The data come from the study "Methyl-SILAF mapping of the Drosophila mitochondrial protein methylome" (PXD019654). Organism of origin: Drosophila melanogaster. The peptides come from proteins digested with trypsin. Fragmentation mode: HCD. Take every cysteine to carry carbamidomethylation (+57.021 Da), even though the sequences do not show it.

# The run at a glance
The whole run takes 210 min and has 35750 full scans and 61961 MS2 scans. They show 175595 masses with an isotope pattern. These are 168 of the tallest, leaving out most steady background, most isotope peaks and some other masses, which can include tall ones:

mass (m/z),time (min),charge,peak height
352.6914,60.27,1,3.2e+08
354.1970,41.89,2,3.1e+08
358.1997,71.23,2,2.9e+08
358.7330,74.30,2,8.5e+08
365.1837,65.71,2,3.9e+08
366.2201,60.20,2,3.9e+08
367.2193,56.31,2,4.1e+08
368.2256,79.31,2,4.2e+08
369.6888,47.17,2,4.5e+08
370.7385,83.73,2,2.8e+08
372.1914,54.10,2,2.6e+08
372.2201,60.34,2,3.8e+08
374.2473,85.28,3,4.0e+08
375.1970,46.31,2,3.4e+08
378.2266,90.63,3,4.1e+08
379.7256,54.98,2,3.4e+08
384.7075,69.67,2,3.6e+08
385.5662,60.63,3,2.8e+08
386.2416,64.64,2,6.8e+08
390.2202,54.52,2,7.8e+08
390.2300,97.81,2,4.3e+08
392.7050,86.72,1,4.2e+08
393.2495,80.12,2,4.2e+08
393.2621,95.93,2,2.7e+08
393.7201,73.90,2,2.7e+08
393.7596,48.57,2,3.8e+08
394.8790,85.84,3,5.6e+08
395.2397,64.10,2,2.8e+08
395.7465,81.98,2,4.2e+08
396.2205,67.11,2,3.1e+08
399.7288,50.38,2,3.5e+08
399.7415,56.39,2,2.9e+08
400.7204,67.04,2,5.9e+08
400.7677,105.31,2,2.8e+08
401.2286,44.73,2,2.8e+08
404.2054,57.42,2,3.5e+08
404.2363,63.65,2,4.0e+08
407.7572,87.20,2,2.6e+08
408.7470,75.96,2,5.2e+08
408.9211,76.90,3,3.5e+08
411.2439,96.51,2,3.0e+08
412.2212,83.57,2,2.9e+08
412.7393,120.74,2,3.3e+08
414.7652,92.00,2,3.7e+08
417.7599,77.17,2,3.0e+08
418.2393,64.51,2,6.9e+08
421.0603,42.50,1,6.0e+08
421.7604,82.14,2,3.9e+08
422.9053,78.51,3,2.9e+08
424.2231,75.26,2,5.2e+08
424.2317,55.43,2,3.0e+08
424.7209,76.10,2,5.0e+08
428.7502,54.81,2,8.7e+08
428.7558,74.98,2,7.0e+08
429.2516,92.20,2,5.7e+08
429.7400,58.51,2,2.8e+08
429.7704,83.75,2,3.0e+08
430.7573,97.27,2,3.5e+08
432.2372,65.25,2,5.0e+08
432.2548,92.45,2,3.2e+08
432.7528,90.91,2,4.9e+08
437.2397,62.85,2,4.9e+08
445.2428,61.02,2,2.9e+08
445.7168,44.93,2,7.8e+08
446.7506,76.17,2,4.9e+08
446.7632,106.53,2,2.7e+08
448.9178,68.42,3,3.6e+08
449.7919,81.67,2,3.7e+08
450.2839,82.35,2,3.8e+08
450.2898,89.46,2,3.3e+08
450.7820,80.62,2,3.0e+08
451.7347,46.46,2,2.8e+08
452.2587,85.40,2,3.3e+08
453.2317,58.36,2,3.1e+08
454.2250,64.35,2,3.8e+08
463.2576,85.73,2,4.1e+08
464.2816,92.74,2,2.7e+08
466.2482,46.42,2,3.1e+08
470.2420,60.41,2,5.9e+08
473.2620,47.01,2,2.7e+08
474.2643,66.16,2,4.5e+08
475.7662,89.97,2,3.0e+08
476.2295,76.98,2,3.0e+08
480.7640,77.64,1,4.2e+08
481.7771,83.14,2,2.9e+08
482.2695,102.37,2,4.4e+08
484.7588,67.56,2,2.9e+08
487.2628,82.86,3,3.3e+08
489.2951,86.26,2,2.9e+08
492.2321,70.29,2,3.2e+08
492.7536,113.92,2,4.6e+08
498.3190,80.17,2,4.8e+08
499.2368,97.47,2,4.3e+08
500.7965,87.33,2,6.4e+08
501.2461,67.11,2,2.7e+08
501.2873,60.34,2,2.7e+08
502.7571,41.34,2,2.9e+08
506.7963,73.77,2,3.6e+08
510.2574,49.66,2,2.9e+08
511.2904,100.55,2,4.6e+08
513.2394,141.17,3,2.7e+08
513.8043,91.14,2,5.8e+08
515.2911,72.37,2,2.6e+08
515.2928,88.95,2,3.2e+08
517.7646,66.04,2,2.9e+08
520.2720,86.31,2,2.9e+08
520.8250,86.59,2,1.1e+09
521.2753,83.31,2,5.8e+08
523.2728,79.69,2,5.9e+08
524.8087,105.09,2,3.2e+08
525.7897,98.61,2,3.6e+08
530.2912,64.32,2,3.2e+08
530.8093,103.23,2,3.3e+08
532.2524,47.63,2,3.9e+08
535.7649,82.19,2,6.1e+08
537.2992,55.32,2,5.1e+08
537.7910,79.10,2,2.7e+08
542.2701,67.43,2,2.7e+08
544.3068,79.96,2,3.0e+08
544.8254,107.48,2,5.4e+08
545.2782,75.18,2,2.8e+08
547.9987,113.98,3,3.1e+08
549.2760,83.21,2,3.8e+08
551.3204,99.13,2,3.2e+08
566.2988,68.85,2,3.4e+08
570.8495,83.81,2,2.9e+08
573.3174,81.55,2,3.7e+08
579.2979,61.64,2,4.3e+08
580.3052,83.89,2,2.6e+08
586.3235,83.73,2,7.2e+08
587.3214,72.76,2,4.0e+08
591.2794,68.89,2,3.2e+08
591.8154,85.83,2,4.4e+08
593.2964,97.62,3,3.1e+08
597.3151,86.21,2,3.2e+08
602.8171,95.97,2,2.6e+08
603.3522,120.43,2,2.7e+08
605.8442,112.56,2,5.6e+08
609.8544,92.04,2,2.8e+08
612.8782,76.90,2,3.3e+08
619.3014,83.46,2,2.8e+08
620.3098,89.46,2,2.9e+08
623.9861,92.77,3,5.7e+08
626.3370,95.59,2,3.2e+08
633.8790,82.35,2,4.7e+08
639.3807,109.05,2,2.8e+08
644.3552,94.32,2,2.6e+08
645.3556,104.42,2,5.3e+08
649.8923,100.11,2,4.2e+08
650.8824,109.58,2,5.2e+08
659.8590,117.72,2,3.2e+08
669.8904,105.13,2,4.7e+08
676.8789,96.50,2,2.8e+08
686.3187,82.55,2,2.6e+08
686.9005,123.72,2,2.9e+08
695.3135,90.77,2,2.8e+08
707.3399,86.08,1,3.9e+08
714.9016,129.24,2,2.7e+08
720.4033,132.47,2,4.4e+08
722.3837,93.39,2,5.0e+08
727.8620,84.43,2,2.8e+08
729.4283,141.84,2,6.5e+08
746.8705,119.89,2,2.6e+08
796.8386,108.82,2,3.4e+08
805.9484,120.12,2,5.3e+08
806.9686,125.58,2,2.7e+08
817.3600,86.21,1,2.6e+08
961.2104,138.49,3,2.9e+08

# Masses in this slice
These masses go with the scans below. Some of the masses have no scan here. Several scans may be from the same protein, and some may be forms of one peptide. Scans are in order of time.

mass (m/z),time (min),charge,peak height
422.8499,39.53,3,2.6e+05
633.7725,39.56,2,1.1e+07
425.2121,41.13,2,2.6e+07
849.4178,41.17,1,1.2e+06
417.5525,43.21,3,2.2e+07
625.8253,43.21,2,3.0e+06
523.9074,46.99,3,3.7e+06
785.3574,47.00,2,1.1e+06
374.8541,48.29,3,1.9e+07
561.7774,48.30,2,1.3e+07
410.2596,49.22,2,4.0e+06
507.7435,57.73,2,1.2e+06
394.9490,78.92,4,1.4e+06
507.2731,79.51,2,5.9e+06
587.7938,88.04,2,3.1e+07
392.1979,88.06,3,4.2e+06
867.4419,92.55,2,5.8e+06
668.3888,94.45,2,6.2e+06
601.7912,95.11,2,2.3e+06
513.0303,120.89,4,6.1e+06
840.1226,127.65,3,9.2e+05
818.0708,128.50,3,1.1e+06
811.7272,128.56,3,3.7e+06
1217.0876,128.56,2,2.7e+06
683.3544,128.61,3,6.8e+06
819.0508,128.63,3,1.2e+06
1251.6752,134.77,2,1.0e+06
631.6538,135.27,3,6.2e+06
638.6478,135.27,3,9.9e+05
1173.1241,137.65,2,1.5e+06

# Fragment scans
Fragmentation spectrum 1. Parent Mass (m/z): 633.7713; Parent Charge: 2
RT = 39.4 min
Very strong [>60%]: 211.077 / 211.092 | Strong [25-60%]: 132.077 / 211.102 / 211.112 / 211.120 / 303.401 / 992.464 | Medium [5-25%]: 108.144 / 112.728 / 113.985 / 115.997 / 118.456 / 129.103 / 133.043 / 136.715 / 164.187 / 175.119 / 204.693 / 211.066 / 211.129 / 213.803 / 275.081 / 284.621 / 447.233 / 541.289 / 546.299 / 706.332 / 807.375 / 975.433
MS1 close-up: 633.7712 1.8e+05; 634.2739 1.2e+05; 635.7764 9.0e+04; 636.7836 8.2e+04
Candidates, best first: {"NCGQTCVSANR": "99%"}
From: Succinate-semialdehyde dehydrogenase (Ssadh, Q9VBP6)
Labelled peaks: 133.043: C(cam) immonium | 175.119: y1 | 275.081: b2 | 447.233: y4 | 546.299: y5 | 706.332: y6 | 807.375: y7 | 975.433: y9-NH3 | 992.464: y9

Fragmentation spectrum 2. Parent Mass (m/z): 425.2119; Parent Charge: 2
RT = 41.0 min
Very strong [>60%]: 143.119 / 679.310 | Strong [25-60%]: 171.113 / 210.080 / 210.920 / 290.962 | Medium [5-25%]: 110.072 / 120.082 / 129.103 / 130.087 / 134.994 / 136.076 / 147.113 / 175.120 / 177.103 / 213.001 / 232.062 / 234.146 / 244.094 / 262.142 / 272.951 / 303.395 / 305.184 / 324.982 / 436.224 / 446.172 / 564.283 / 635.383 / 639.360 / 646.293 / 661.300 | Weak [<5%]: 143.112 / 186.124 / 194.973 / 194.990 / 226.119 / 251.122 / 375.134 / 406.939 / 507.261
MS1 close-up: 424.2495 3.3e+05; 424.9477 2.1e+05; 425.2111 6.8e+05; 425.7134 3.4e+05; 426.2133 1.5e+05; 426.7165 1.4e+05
Candidates, best first: {"AVDGAMASK": "99%"}
From: Succinate-semialdehyde dehydrogenase (Ssadh, Q9VBP6)
Labelled peaks: 129.103: y1-H2O | 130.087: y1-NH3 | 143.119: a2 | 147.113: y1 | 171.113: b2 | 234.146: y2 | 244.094: internal-DGA | 305.184: y3 | 375.134: internal-DGAM | 436.224: y4 | 507.261: y5 | 564.283: y6 | 661.300: y7-H2O | 679.310: y7

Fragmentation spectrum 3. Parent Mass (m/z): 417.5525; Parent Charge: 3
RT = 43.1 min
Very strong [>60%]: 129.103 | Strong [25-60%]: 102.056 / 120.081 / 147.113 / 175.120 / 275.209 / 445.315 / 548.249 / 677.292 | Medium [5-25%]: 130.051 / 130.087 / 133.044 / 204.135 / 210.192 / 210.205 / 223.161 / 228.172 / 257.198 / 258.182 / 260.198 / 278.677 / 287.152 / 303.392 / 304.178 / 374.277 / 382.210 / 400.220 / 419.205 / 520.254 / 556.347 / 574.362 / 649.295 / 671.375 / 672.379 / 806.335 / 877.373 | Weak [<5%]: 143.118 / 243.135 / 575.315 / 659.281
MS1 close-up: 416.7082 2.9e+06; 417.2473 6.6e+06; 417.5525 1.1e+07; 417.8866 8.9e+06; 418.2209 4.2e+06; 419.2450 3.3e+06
Candidates, best first: {"FRDEEEAVKK": "99%"}
From: Succinate-semialdehyde dehydrogenase (Ssadh, Q9VBP6)
Labelled peaks: 102.056: E immonium | 120.081: F immonium | 129.103: y1-H2O | 130.087: y1-NH3 | 147.113: y1 | 223.161: y4++ | 228.172: internal-VK | 257.198: y2-H2O | 258.182: y2-NH3 | 275.209: y2 | 278.677: y5-H2O++ | 287.152: b2-NH3 | 304.178: b2 | 374.277: y3 | 419.205: b3 | 445.315: y4 | 520.254: a4 | 548.249: b4 | 556.347: y5-H2O | 574.362: y5 | 649.295: a5 | 659.281: b5-H2O | 677.292: b5 | 806.335: b6 | 877.373: b7

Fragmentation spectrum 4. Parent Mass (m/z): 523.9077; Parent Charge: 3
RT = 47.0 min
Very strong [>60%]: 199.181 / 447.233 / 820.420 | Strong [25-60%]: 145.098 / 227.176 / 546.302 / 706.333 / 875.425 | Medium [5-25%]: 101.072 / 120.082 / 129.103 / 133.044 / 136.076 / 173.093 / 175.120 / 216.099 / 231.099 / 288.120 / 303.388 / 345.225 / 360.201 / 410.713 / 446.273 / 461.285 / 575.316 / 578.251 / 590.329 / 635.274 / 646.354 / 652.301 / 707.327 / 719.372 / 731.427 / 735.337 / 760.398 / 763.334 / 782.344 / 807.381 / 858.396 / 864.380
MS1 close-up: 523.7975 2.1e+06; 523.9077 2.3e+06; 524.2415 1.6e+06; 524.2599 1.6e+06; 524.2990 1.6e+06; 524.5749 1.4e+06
Compared with scan 1, this peptide measures about 303.17 Da heavier. The peaks in common include scan 1's y1, y4, y5, y6 and y7. Shifted by that mass: scan 1's b2 to 578.251 (b4 here).
Candidates, best first: {"FRNCGQTCVSANR": "99%"}
From: Succinate-semialdehyde dehydrogenase (Ssadh, Q9VBP6)
Labelled peaks: 101.072: Q immonium | 120.082: F immonium | 133.044: C(cam) immonium | 175.120: y1 | 360.201: y3 | 447.233: y4 | 546.302: y5 | 578.251: b4 | 635.274: b5 | 706.333: y6 | 735.337: a6 | 763.334: b6 | 807.381: y7 | 864.380: b7
Probable co-eluting peptide: LITEEASKR/2 at m/z 523.80, with 227.176: b2 | 461.285: y4 | 590.329: y5 | 719.372: y6 | 820.420: y7

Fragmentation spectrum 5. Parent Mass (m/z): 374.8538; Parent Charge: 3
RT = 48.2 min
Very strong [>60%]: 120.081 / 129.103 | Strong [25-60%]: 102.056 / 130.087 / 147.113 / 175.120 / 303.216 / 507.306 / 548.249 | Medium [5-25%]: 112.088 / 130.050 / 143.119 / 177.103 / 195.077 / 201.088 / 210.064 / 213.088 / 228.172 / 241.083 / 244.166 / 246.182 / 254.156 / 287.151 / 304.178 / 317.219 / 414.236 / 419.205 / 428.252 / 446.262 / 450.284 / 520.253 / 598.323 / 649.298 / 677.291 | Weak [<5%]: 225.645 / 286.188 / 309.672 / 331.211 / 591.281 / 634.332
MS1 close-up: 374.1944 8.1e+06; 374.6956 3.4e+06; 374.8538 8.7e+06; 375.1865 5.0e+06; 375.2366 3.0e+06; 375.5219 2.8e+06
Compared with scan 3, the neutral mass is about 128.10 Da lighter. The peaks in common include scan 3's b2, b3, b4, b5 and y1. Shifted by that mass: scan 3's y3 to 246.182 (y2 here), y4 to 317.219 (y3 here), y5 to 446.262 (y4 here).
Candidates, best first: {"FRDEEEAVK": "99%"}
From: Succinate-semialdehyde dehydrogenase (Ssadh, Q9VBP6)
Labelled peaks: 102.056: E immonium | 112.088: R-NH3 immonium | 120.081: F immonium | 129.103: y1-H2O | 130.087: y1-NH3 | 147.113: y1 | 201.088: internal-EA | 228.172: y2-H2O | 246.182: y2 | 287.151: b2-NH3 | 304.178: b2 | 317.219: y3 | 419.205: b3 | 428.252: y4-H2O | 446.262: y4 | 520.253: a4 | 548.249: b4 | 649.298: a5 | 677.291: b5

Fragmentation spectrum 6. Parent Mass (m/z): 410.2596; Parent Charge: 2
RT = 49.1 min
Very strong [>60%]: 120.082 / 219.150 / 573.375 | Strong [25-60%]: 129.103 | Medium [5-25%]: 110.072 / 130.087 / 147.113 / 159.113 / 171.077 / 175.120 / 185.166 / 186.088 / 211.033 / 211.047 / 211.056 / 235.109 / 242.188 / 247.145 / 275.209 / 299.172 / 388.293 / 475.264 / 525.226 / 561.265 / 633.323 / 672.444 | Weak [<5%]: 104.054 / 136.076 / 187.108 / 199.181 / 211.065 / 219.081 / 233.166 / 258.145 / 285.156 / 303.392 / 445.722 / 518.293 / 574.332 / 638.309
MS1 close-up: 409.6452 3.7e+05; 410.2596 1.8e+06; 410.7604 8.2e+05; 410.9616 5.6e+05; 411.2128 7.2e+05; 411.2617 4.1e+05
Candidates, best first: {"FVGQLKK": "95%"}
From: Succinate-semialdehyde dehydrogenase (Ssadh, Q9VBP6)
Labelled peaks: 120.082: F immonium | 129.103: y1-H2O | 130.087: y1-NH3 | 147.113: y1 | 186.088: internal-GQ | 219.150: a2 | 242.188: internal-LK | 247.145: b2 | 275.209: y2 | 285.156: internal-VGQ | 299.172: internal-GQL | 388.293: y3 | 573.375: y5 | 672.444: y6

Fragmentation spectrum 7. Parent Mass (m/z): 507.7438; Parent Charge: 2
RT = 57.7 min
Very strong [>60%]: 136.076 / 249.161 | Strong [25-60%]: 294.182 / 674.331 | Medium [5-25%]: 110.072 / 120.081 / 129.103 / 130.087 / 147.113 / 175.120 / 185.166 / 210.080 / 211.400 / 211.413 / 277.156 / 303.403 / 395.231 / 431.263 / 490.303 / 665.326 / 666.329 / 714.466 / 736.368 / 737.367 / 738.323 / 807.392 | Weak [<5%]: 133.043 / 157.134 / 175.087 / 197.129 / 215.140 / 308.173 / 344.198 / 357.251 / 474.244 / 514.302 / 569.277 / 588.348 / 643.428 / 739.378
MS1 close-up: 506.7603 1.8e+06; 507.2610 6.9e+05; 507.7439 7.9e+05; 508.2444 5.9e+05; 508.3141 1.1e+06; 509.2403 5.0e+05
Candidates, best first: {"YICM(ox)GNLK": "90%"}
From: Succinate-semialdehyde dehydrogenase (Ssadh, Q9VBP6)
Labelled peaks: 129.103: y1-H2O | 130.087: y1-NH3 | 133.043: C(cam) immonium | 136.076: Y immonium | 147.113: y1 | 249.161: a2 | 277.156: b2 | 431.263: y4 | 514.302: y5-CH4SO | 674.331: y6-CH4SO | 738.323: y6

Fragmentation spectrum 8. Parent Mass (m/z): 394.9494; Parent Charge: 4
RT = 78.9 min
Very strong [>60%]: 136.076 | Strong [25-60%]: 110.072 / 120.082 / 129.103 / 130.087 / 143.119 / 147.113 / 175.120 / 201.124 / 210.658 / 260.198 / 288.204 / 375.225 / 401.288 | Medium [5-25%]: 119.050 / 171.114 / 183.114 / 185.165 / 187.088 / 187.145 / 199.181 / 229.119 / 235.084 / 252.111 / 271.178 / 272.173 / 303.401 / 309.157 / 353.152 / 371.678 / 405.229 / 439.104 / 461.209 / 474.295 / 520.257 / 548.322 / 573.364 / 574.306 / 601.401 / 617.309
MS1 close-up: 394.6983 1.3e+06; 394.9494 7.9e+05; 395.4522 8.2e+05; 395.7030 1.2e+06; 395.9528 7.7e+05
Candidates, best first: {"EGSKHGIDDYVDIK with an M+1 precursor": "90%"}
From: Succinate-semialdehyde dehydrogenase (Ssadh, Q9VBP6)
Labelled peaks: 110.072: H immonium | 129.103: y1-H2O | 130.087: y1-NH3 | 136.076: Y immonium | 147.113: y1 | 260.198: y2 | 375.225: y3 | 461.209: b9-H2O++ | 474.295: y4

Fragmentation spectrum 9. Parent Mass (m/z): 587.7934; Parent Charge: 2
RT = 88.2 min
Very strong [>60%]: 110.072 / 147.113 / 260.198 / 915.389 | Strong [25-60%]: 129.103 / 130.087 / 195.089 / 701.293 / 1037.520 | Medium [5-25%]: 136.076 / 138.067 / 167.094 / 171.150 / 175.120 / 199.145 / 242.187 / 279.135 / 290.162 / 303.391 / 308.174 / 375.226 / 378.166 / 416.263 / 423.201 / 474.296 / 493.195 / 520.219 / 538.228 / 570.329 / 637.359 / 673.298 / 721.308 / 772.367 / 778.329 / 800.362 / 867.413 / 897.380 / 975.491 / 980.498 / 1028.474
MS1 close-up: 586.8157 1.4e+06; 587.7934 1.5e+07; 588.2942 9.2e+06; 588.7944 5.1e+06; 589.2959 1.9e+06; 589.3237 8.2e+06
Candidates, best first: {"HGIDDYVDIK": "99%"}
From: Succinate-semialdehyde dehydrogenase (Ssadh, Q9VBP6)
Labelled peaks: 110.072: H immonium | 129.103: y1-H2O | 130.087: y1-NH3 | 136.076: Y immonium | 147.113: y1 | 167.094: a2 | 195.089: b2 | 242.187: y2-H2O | 260.198: y2 | 290.162: b3-H2O | 308.174: b3 | 375.226: y3 | 378.166: internal-DYV | 423.201: b4 | 474.296: y4 | 493.195: internal-DDYV | 520.219: b5-H2O | 538.228: b5 | 637.359: y5 | 673.298: a6 | 701.293: b6 | 772.367: a7 | 800.362: b7 | 867.413: y7 | 897.380: b8-H2O | 915.389: b8 | 980.498: y8 | 1028.474: b9 | 1037.520: y9

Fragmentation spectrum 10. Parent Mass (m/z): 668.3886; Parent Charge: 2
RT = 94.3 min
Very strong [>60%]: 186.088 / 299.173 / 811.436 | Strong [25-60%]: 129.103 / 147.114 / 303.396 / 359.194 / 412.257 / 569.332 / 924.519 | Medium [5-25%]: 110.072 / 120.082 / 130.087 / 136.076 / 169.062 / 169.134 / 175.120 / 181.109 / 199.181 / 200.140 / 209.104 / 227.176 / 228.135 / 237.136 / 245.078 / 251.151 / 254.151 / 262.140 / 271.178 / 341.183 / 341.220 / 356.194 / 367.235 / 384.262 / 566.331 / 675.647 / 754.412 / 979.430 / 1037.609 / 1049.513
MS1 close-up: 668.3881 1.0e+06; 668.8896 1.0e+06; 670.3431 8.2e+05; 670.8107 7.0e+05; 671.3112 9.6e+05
Candidates, best first: {"ANIILGGQPLPDK": "99%"}
From: Succinate-semialdehyde dehydrogenase (Ssadh, Q9VBP6)
Labelled peaks: 129.103: y1-H2O | 130.087: y1-NH3 | 147.114: y1 | 169.062: b2-NH3 | 186.088: b2 | 199.181: internal-II-CO | 200.140: internal-NI-CO | 227.176: internal-II | 228.135: internal-NI | 262.140: y2 | 271.178: a3 | 299.173: b3 | 341.183: y3-H2O | 341.220: internal-NII | 356.194: internal-LGGQ | 359.194: y3 | 384.262: a4 | 412.257: b4 | 569.332: y5 | 754.412: y7 | 811.436: y8 | 924.519: y9 | 1037.609: y10

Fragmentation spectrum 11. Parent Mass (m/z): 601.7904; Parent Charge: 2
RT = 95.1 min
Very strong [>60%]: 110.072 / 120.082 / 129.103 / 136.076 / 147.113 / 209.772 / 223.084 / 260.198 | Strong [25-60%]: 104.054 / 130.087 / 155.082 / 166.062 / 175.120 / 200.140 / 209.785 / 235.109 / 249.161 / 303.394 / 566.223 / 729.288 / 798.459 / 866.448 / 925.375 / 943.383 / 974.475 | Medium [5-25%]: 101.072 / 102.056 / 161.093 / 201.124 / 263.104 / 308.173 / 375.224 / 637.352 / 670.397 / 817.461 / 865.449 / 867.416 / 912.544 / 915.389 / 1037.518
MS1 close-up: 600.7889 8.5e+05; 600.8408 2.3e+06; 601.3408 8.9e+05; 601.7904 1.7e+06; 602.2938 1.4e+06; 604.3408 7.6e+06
Against scan 9, this peptide measures about 27.99 Da heavier. The peaks in common include scan 9's y1, y2, y3, y5, y7 and y9. Moved by the same mass: that scan's b2 to 223.084, b5 to 566.223, b6 to 729.288, b8 to 943.383.
Candidates, best first: {"(fo)-HGIDDYVDIK": "90%"}
From: Succinate-semialdehyde dehydrogenase (Ssadh, Q9VBP6)
Labelled peaks: 110.072: H immonium | 129.103: y1-H2O | 130.087: y1-NH3 | 136.076: Y immonium | 147.113: y1 | 166.062: b1 | 223.084: b2 | 260.198: y2 | 308.173: a3 | 375.224: y3 | 566.223: b5 | 637.352: y5 | 729.288: b6 | 867.416: y7 | 915.389: a8 | 925.375: b8-H2O | 943.383: b8 | 1037.518: y9

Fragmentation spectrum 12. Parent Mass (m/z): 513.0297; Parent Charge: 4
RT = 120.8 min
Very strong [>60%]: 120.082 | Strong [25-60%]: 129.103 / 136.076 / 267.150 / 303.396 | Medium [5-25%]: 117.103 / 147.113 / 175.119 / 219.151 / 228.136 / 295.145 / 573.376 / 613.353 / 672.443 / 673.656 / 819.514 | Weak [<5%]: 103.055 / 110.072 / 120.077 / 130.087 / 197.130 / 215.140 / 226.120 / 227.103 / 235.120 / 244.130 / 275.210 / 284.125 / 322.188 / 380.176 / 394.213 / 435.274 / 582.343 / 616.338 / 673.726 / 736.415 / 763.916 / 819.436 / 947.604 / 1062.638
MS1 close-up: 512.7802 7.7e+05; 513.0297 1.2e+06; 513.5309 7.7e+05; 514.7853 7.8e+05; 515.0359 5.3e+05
Candidates, best first: {"FFVQDSVYDKFVGQLKK with an M+1 precursor": "99%"}
From: Succinate-semialdehyde dehydrogenase (Ssadh, Q9VBP6)
Labelled peaks: 120.082: F immonium | 129.103: y1-H2O | 130.087: y1-NH3 | 136.076: Y immonium | 147.113: y1 | 228.136: internal-VQ | 244.130: internal-DK | 267.150: a2 | 275.210: y2 | 295.145: b2 | 394.213: b3 | 573.376: y5 | 613.353: y10++ | 672.443: y6 | 763.916: y13++ | 819.436: y14-NH3++ | 819.514: y7 | 947.604: y8 | 1062.638: y9

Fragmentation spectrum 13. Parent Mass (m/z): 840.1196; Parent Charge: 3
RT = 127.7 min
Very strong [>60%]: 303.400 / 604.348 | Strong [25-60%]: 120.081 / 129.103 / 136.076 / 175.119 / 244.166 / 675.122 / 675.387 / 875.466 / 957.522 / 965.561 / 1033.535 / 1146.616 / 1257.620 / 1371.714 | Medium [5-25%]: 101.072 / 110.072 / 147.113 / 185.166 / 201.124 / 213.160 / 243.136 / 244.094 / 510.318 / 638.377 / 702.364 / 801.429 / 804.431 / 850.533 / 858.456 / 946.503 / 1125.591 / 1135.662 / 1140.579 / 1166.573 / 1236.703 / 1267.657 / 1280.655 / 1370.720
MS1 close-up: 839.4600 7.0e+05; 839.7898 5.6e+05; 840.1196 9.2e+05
Candidates, best first: {"RLEVGM(ox)VGVNEGIISAAEAPFGGVK with an M+2 precursor": "99%"}
From: Succinate-semialdehyde dehydrogenase (Ssadh, Q9VBP6)
Labelled peaks: 120.081: F immonium | 129.103: y1-H2O | 147.113: y1 | 201.124: internal-IS | 243.136: internal-LE | 244.094: internal-NE | 604.348: y6 | 675.387: y7 | 702.364: b6 | 801.429: b7 | 804.431: y8 | 858.456: b8 | 875.466: y9 | 946.503: y10 | 957.522: b9 | 1033.535: y11 | 1146.616: y12 | 1257.620: b12 | 1370.720: b13 | 1371.714: b13 isotope

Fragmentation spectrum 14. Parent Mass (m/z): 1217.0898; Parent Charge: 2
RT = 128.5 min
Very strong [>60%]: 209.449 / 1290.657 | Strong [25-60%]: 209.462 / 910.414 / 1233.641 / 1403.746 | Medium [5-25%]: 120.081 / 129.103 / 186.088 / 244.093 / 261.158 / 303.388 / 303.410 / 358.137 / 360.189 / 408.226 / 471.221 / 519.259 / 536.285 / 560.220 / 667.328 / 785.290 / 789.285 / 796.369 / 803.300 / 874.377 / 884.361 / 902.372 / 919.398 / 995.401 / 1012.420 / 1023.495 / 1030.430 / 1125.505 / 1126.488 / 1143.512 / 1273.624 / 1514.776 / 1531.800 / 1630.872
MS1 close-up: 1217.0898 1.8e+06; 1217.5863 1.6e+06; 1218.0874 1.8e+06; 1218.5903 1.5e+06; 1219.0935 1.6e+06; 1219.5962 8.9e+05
Candidates, best first: {"IGDGQGCDVQIGPLINEMQFNK": "99%"}
From: Succinate-semialdehyde dehydrogenase (Ssadh, Q9VBP6)
Labelled peaks: 120.081: F immonium | 129.103: y1-H2O | 186.088: internal-GQ | 244.093: internal-NE | 261.158: y2 | 358.137: internal-GDGQ | 408.226: y3 | 471.221: b5 | 519.259: y4-NH3 | 536.285: y4 | 667.328: y5 | 785.290: b8-H2O | 796.369: y6 | 803.300: b8 | 874.377: a9 | 884.361: b9-H2O | 902.372: b9 | 910.414: y7 | 1012.420: b10-H2O | 1023.495: y8 | 1030.430: b10 | 1125.505: b11-H2O | 1126.488: b11-NH3 | 1143.512: b11 | 1233.641: y10 | 1273.624: y11-NH3 | 1290.657: y11 | 1403.746: y12 | 1514.776: y13-NH3 | 1531.800: y13 | 1630.872: y14

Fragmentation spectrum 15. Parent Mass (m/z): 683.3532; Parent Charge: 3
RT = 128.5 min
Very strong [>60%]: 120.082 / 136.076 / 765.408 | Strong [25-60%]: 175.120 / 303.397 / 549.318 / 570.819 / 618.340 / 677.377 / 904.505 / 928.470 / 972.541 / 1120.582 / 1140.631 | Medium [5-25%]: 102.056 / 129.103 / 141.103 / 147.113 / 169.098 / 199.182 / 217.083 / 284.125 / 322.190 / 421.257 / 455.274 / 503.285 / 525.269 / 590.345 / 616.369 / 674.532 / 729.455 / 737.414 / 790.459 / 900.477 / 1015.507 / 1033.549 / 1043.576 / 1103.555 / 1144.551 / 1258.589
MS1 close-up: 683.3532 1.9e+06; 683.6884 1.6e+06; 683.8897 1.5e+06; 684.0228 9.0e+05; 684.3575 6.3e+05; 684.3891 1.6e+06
Candidates, best first: {"RGLAGYFYSENLQQVFR": "99%"}
From: Succinate-semialdehyde dehydrogenase (Ssadh, Q9VBP6)
Labelled peaks: 102.056: E immonium | 120.082: F immonium | 136.076: Y immonium | 175.120: y1 | 217.083: internal-SE | 322.190: y2 | 421.257: y3 | 455.274: b5 | 549.318: y4 | 590.345: a6 | 618.340: b6 | 677.377: y5 | 737.414: a7 | 765.408: b7 | 790.459: y6 | 900.477: a8 | 904.505: y7 | 928.470: b8 | 1015.507: b9 | 1033.549: y8 | 1103.555: y9-NH3 | 1120.582: y9 | 1144.551: b10 | 1258.589: b11

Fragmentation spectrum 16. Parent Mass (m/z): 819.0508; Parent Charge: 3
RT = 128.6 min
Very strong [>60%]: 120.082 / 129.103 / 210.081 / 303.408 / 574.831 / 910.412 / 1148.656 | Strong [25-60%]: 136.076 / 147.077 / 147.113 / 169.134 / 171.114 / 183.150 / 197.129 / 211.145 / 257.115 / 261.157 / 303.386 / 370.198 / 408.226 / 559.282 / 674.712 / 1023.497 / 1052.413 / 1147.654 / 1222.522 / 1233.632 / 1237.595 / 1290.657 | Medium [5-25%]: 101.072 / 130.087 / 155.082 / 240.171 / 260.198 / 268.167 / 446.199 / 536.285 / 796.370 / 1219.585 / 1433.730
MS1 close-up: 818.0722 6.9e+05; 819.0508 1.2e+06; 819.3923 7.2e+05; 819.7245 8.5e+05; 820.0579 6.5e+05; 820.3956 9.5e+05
Against scan 14, the neutral mass is about 21.97 Da heavier. The peaks in common include that scan's y2, y3, y4, y6, y7, y8, y10 and y11. Shifted by that mass: scan 14's b10 to 1052.413.
Candidates, best first: {"IGDGQGCDVQIGPLINEMQFNK with a sodium ion in place of a proton (+21.982 Da) (unlocalised)": "90%"}
From: Succinate-semialdehyde dehydrogenase (Ssadh, Q9VBP6)
Labelled peaks: 101.072: Q immonium | 120.082: F immonium | 129.103: y1-H2O | 130.087: y1-NH3 | 147.113: y1 | 171.114: b2 | 261.157: y2 | 268.167: internal-IGP | 408.226: y3 | 536.285: y4 | 796.370: y6 | 910.412: y7 | 1023.497: y8 | 1052.413: b10 | 1222.522: b12 | 1233.632: y10 | 1290.657: y11

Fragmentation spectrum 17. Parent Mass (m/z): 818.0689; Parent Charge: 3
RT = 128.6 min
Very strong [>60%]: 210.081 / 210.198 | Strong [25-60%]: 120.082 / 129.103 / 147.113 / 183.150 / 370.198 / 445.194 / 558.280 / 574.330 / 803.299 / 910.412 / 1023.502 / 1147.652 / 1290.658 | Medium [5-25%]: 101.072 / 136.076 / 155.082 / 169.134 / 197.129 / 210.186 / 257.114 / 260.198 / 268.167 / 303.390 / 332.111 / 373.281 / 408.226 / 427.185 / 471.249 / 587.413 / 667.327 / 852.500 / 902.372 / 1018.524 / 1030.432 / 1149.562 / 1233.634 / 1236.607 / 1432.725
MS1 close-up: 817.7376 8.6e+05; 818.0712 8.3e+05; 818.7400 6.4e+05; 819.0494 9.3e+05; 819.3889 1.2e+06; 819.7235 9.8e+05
Candidates, best first: {"IGDGQGCDVQIGP(ox)LINEMQFNK with an M+3 precursor": "70%"}
From: Succinate-semialdehyde dehydrogenase (Ssadh, Q9VBP6), if the peptide is right
Labelled peaks: 101.072: Q immonium | 120.082: F immonium | 129.103: y1-H2O | 147.113: y1 | 408.226: y3 | 667.327: y5 | 803.299: b8 | 902.372: b9 | 910.412: y7 | 1023.502: y8 | 1030.432: b10

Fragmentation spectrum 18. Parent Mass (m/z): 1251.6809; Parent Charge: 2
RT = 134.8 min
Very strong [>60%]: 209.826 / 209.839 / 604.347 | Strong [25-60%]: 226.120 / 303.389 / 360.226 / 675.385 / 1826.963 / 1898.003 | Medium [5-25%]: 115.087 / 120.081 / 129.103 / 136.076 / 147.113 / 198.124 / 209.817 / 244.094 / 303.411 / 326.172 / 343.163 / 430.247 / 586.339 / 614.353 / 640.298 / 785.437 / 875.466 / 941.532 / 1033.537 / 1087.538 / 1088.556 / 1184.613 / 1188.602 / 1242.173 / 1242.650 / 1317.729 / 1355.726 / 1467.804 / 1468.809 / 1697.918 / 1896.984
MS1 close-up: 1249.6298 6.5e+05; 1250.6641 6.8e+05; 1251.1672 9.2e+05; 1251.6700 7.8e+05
Candidates, best first: {"RLEVGMVGVNEGIISAAEAPFGGVK with an M+2 precursor": "90%"}
From: Succinate-semialdehyde dehydrogenase (Ssadh, Q9VBP6)
Labelled peaks: 120.081: F immonium | 129.103: y1-H2O | 147.113: y1 | 343.163: internal-VNE | 360.226: y4 | 604.347: y6 | 675.385: y7 | 785.437: b7 | 875.466: y9 | 941.532: b9 | 1033.537: y11 | 1184.613: b11 | 1467.804: b14 | 1468.809: b14 isotope | 1896.984: b19 | 1898.003: b19 isotope

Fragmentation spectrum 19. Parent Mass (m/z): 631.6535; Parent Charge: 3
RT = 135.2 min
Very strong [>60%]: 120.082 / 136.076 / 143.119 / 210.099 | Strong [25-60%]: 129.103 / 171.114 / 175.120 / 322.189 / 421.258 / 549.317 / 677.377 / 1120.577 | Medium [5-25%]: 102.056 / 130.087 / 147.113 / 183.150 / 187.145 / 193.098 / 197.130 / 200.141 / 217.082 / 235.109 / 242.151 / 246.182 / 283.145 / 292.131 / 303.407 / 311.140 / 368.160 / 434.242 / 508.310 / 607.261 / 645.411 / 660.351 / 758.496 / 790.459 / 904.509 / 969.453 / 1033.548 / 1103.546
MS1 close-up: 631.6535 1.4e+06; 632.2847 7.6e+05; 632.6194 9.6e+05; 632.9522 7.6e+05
Candidates, best first: {"GLAGYFYSENLQQVFR with an M+1 precursor": "99%"}
From: Succinate-semialdehyde dehydrogenase (Ssadh, Q9VBP6)
Labelled peaks: 102.056: E immonium | 120.082: F immonium | 136.076: Y immonium | 143.119: a2 | 171.114: b2 | 175.120: y1 | 217.082: internal-SE | 242.151: b3 | 283.145: internal-YF-CO | 292.131: internal-AGY | 311.140: internal-YF | 322.189: y2 | 368.160: internal-GYF | 421.258: y3 | 549.317: y4 | 660.351: y5-NH3 | 677.377: y5 | 790.459: y6 | 904.509: y7 | 1033.548: y8 | 1103.546: y9-NH3 | 1120.577: y9

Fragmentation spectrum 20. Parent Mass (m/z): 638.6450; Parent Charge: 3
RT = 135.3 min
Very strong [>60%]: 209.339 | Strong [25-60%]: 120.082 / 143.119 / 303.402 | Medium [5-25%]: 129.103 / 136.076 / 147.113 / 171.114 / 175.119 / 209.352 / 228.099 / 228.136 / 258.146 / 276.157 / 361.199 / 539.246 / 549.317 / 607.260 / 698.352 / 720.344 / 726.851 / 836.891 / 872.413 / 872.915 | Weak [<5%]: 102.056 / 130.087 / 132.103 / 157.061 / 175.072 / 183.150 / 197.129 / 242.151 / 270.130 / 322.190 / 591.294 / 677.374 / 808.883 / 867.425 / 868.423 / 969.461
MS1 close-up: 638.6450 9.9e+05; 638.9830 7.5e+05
Candidates, best first: {"GLAGYFYSENLQQVFR with a sodium ion in place of a proton (+21.982 Da) (unlocalised)": "40%"}
From: Succinate-semialdehyde dehydrogenase (Ssadh, Q9VBP6), if the peptide is right
Labelled peaks: 120.082: F immonium | 136.076: Y immonium | 143.119: a2 | 171.114: b2 | 175.119: y1 | 242.151: b3 | 322.190: y2 | 549.317: y4 | 591.294: b6-H2O | 677.374: y5 | 726.851: y11++ | 836.891: y13++ | 872.413: y14++ | 872.915: y14++ isotope

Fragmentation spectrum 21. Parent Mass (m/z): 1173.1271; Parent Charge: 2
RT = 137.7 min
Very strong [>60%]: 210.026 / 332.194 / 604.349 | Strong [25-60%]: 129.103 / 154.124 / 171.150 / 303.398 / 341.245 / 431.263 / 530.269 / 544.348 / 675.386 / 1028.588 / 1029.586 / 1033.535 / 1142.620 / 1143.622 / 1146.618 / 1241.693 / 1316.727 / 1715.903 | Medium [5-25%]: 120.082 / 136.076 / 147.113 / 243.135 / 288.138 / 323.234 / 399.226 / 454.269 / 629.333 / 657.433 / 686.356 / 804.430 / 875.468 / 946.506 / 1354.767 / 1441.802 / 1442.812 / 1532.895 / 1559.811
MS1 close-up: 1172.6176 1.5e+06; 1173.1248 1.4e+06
Candidates, best first: {"LEVGMVGVNEGIISAAEAPFGGVK with an M+1 precursor": "99%"}
From: Succinate-semialdehyde dehydrogenase (Ssadh, Q9VBP6)
Labelled peaks: 120.082: F immonium | 129.103: y1-H2O | 147.113: y1 | 243.135: b2 | 288.138: internal-VGM | 399.226: b4 | 530.269: b5 | 604.349: y6 | 629.333: b6 | 675.386: y7 | 686.356: b7 | 804.430: y8 | 875.468: y9 | 946.506: y10 | 1033.535: y11 | 1146.618: y12 | 1241.693: y13-H2O | 1316.727: y14 | 1559.811: y16 | 1715.903: y18

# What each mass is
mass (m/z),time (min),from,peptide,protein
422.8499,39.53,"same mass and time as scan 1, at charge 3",NCGQTCVSANR,Ssadh
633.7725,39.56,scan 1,NCGQTCVSANR,Ssadh
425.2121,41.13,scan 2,AVDGAMASK,Ssadh
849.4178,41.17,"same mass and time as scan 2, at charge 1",AVDGAMASK,Ssadh
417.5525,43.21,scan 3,FRDEEEAVKK,Ssadh
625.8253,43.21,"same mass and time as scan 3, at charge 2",FRDEEEAVKK,Ssadh
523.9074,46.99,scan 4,FRNCGQTCVSANR,Ssadh
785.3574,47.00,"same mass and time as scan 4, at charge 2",FRNCGQTCVSANR,Ssadh
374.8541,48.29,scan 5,FRDEEEAVK,Ssadh
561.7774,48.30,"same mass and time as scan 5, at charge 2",FRDEEEAVK,Ssadh
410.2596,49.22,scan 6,FVGQLKK,Ssadh
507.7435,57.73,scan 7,YICM(ox)GNLK,Ssadh
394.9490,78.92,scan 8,EGSKHGIDDYVDIK with an M+1 precursor,Ssadh
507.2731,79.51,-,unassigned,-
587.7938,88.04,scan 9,HGIDDYVDIK,Ssadh
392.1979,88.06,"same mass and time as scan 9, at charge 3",HGIDDYVDIK,Ssadh
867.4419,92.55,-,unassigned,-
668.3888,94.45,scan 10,ANIILGGQPLPDK,Ssadh
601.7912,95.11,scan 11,(fo)-HGIDDYVDIK,Ssadh
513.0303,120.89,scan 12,FFVQDSVYDKFVGQLKK with an M+1 precursor,Ssadh
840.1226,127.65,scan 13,RLEVGM(ox)VGVNEGIISAAEAPFGGVK with an M+2 precursor,Ssadh
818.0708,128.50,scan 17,IGDGQGCDVQIGP(ox)LINEMQFNK with an M+3 precursor (uncertain),"Ssadh, if the peptide is right"
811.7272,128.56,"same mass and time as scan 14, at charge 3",IGDGQGCDVQIGPLINEMQFNK,Ssadh
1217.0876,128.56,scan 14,IGDGQGCDVQIGPLINEMQFNK,Ssadh
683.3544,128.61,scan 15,RGLAGYFYSENLQQVFR,Ssadh
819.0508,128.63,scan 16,"IGDGQGCDVQIGPLINEMQFNK plus a sodium ion in place of a proton (+21.982 Da), site not determined",Ssadh
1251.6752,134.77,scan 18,RLEVGMVGVNEGIISAAEAPFGGVK with an M+2 precursor,Ssadh
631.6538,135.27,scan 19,GLAGYFYSENLQQVFR with an M+1 precursor,Ssadh
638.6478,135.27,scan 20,"GLAGYFYSENLQQVFR, carrying a sodium ion in place of a proton (+21.982 Da) at an undetermined site (only a guess)","Ssadh, if the peptide is right"
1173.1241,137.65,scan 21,LEVGMVGVNEGIISAAEAPFGGVK with an M+1 precursor,Ssadh

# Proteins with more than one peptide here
- Scans 1, 2, 3, 4, 5, 6, 7, 8, 9, 10, 11, 12, 13, 14, 15, 16, 18, 19 and 21: 16 peptides of Succinate-semialdehyde dehydrogenase (Ssadh, Q9VBP6). These scans cover residues 295-333, 340-361, 374-386, 420-429, 435-451, 455-479 and 486-507 of its 509 residues. Scans 17 and 20 may belong here too.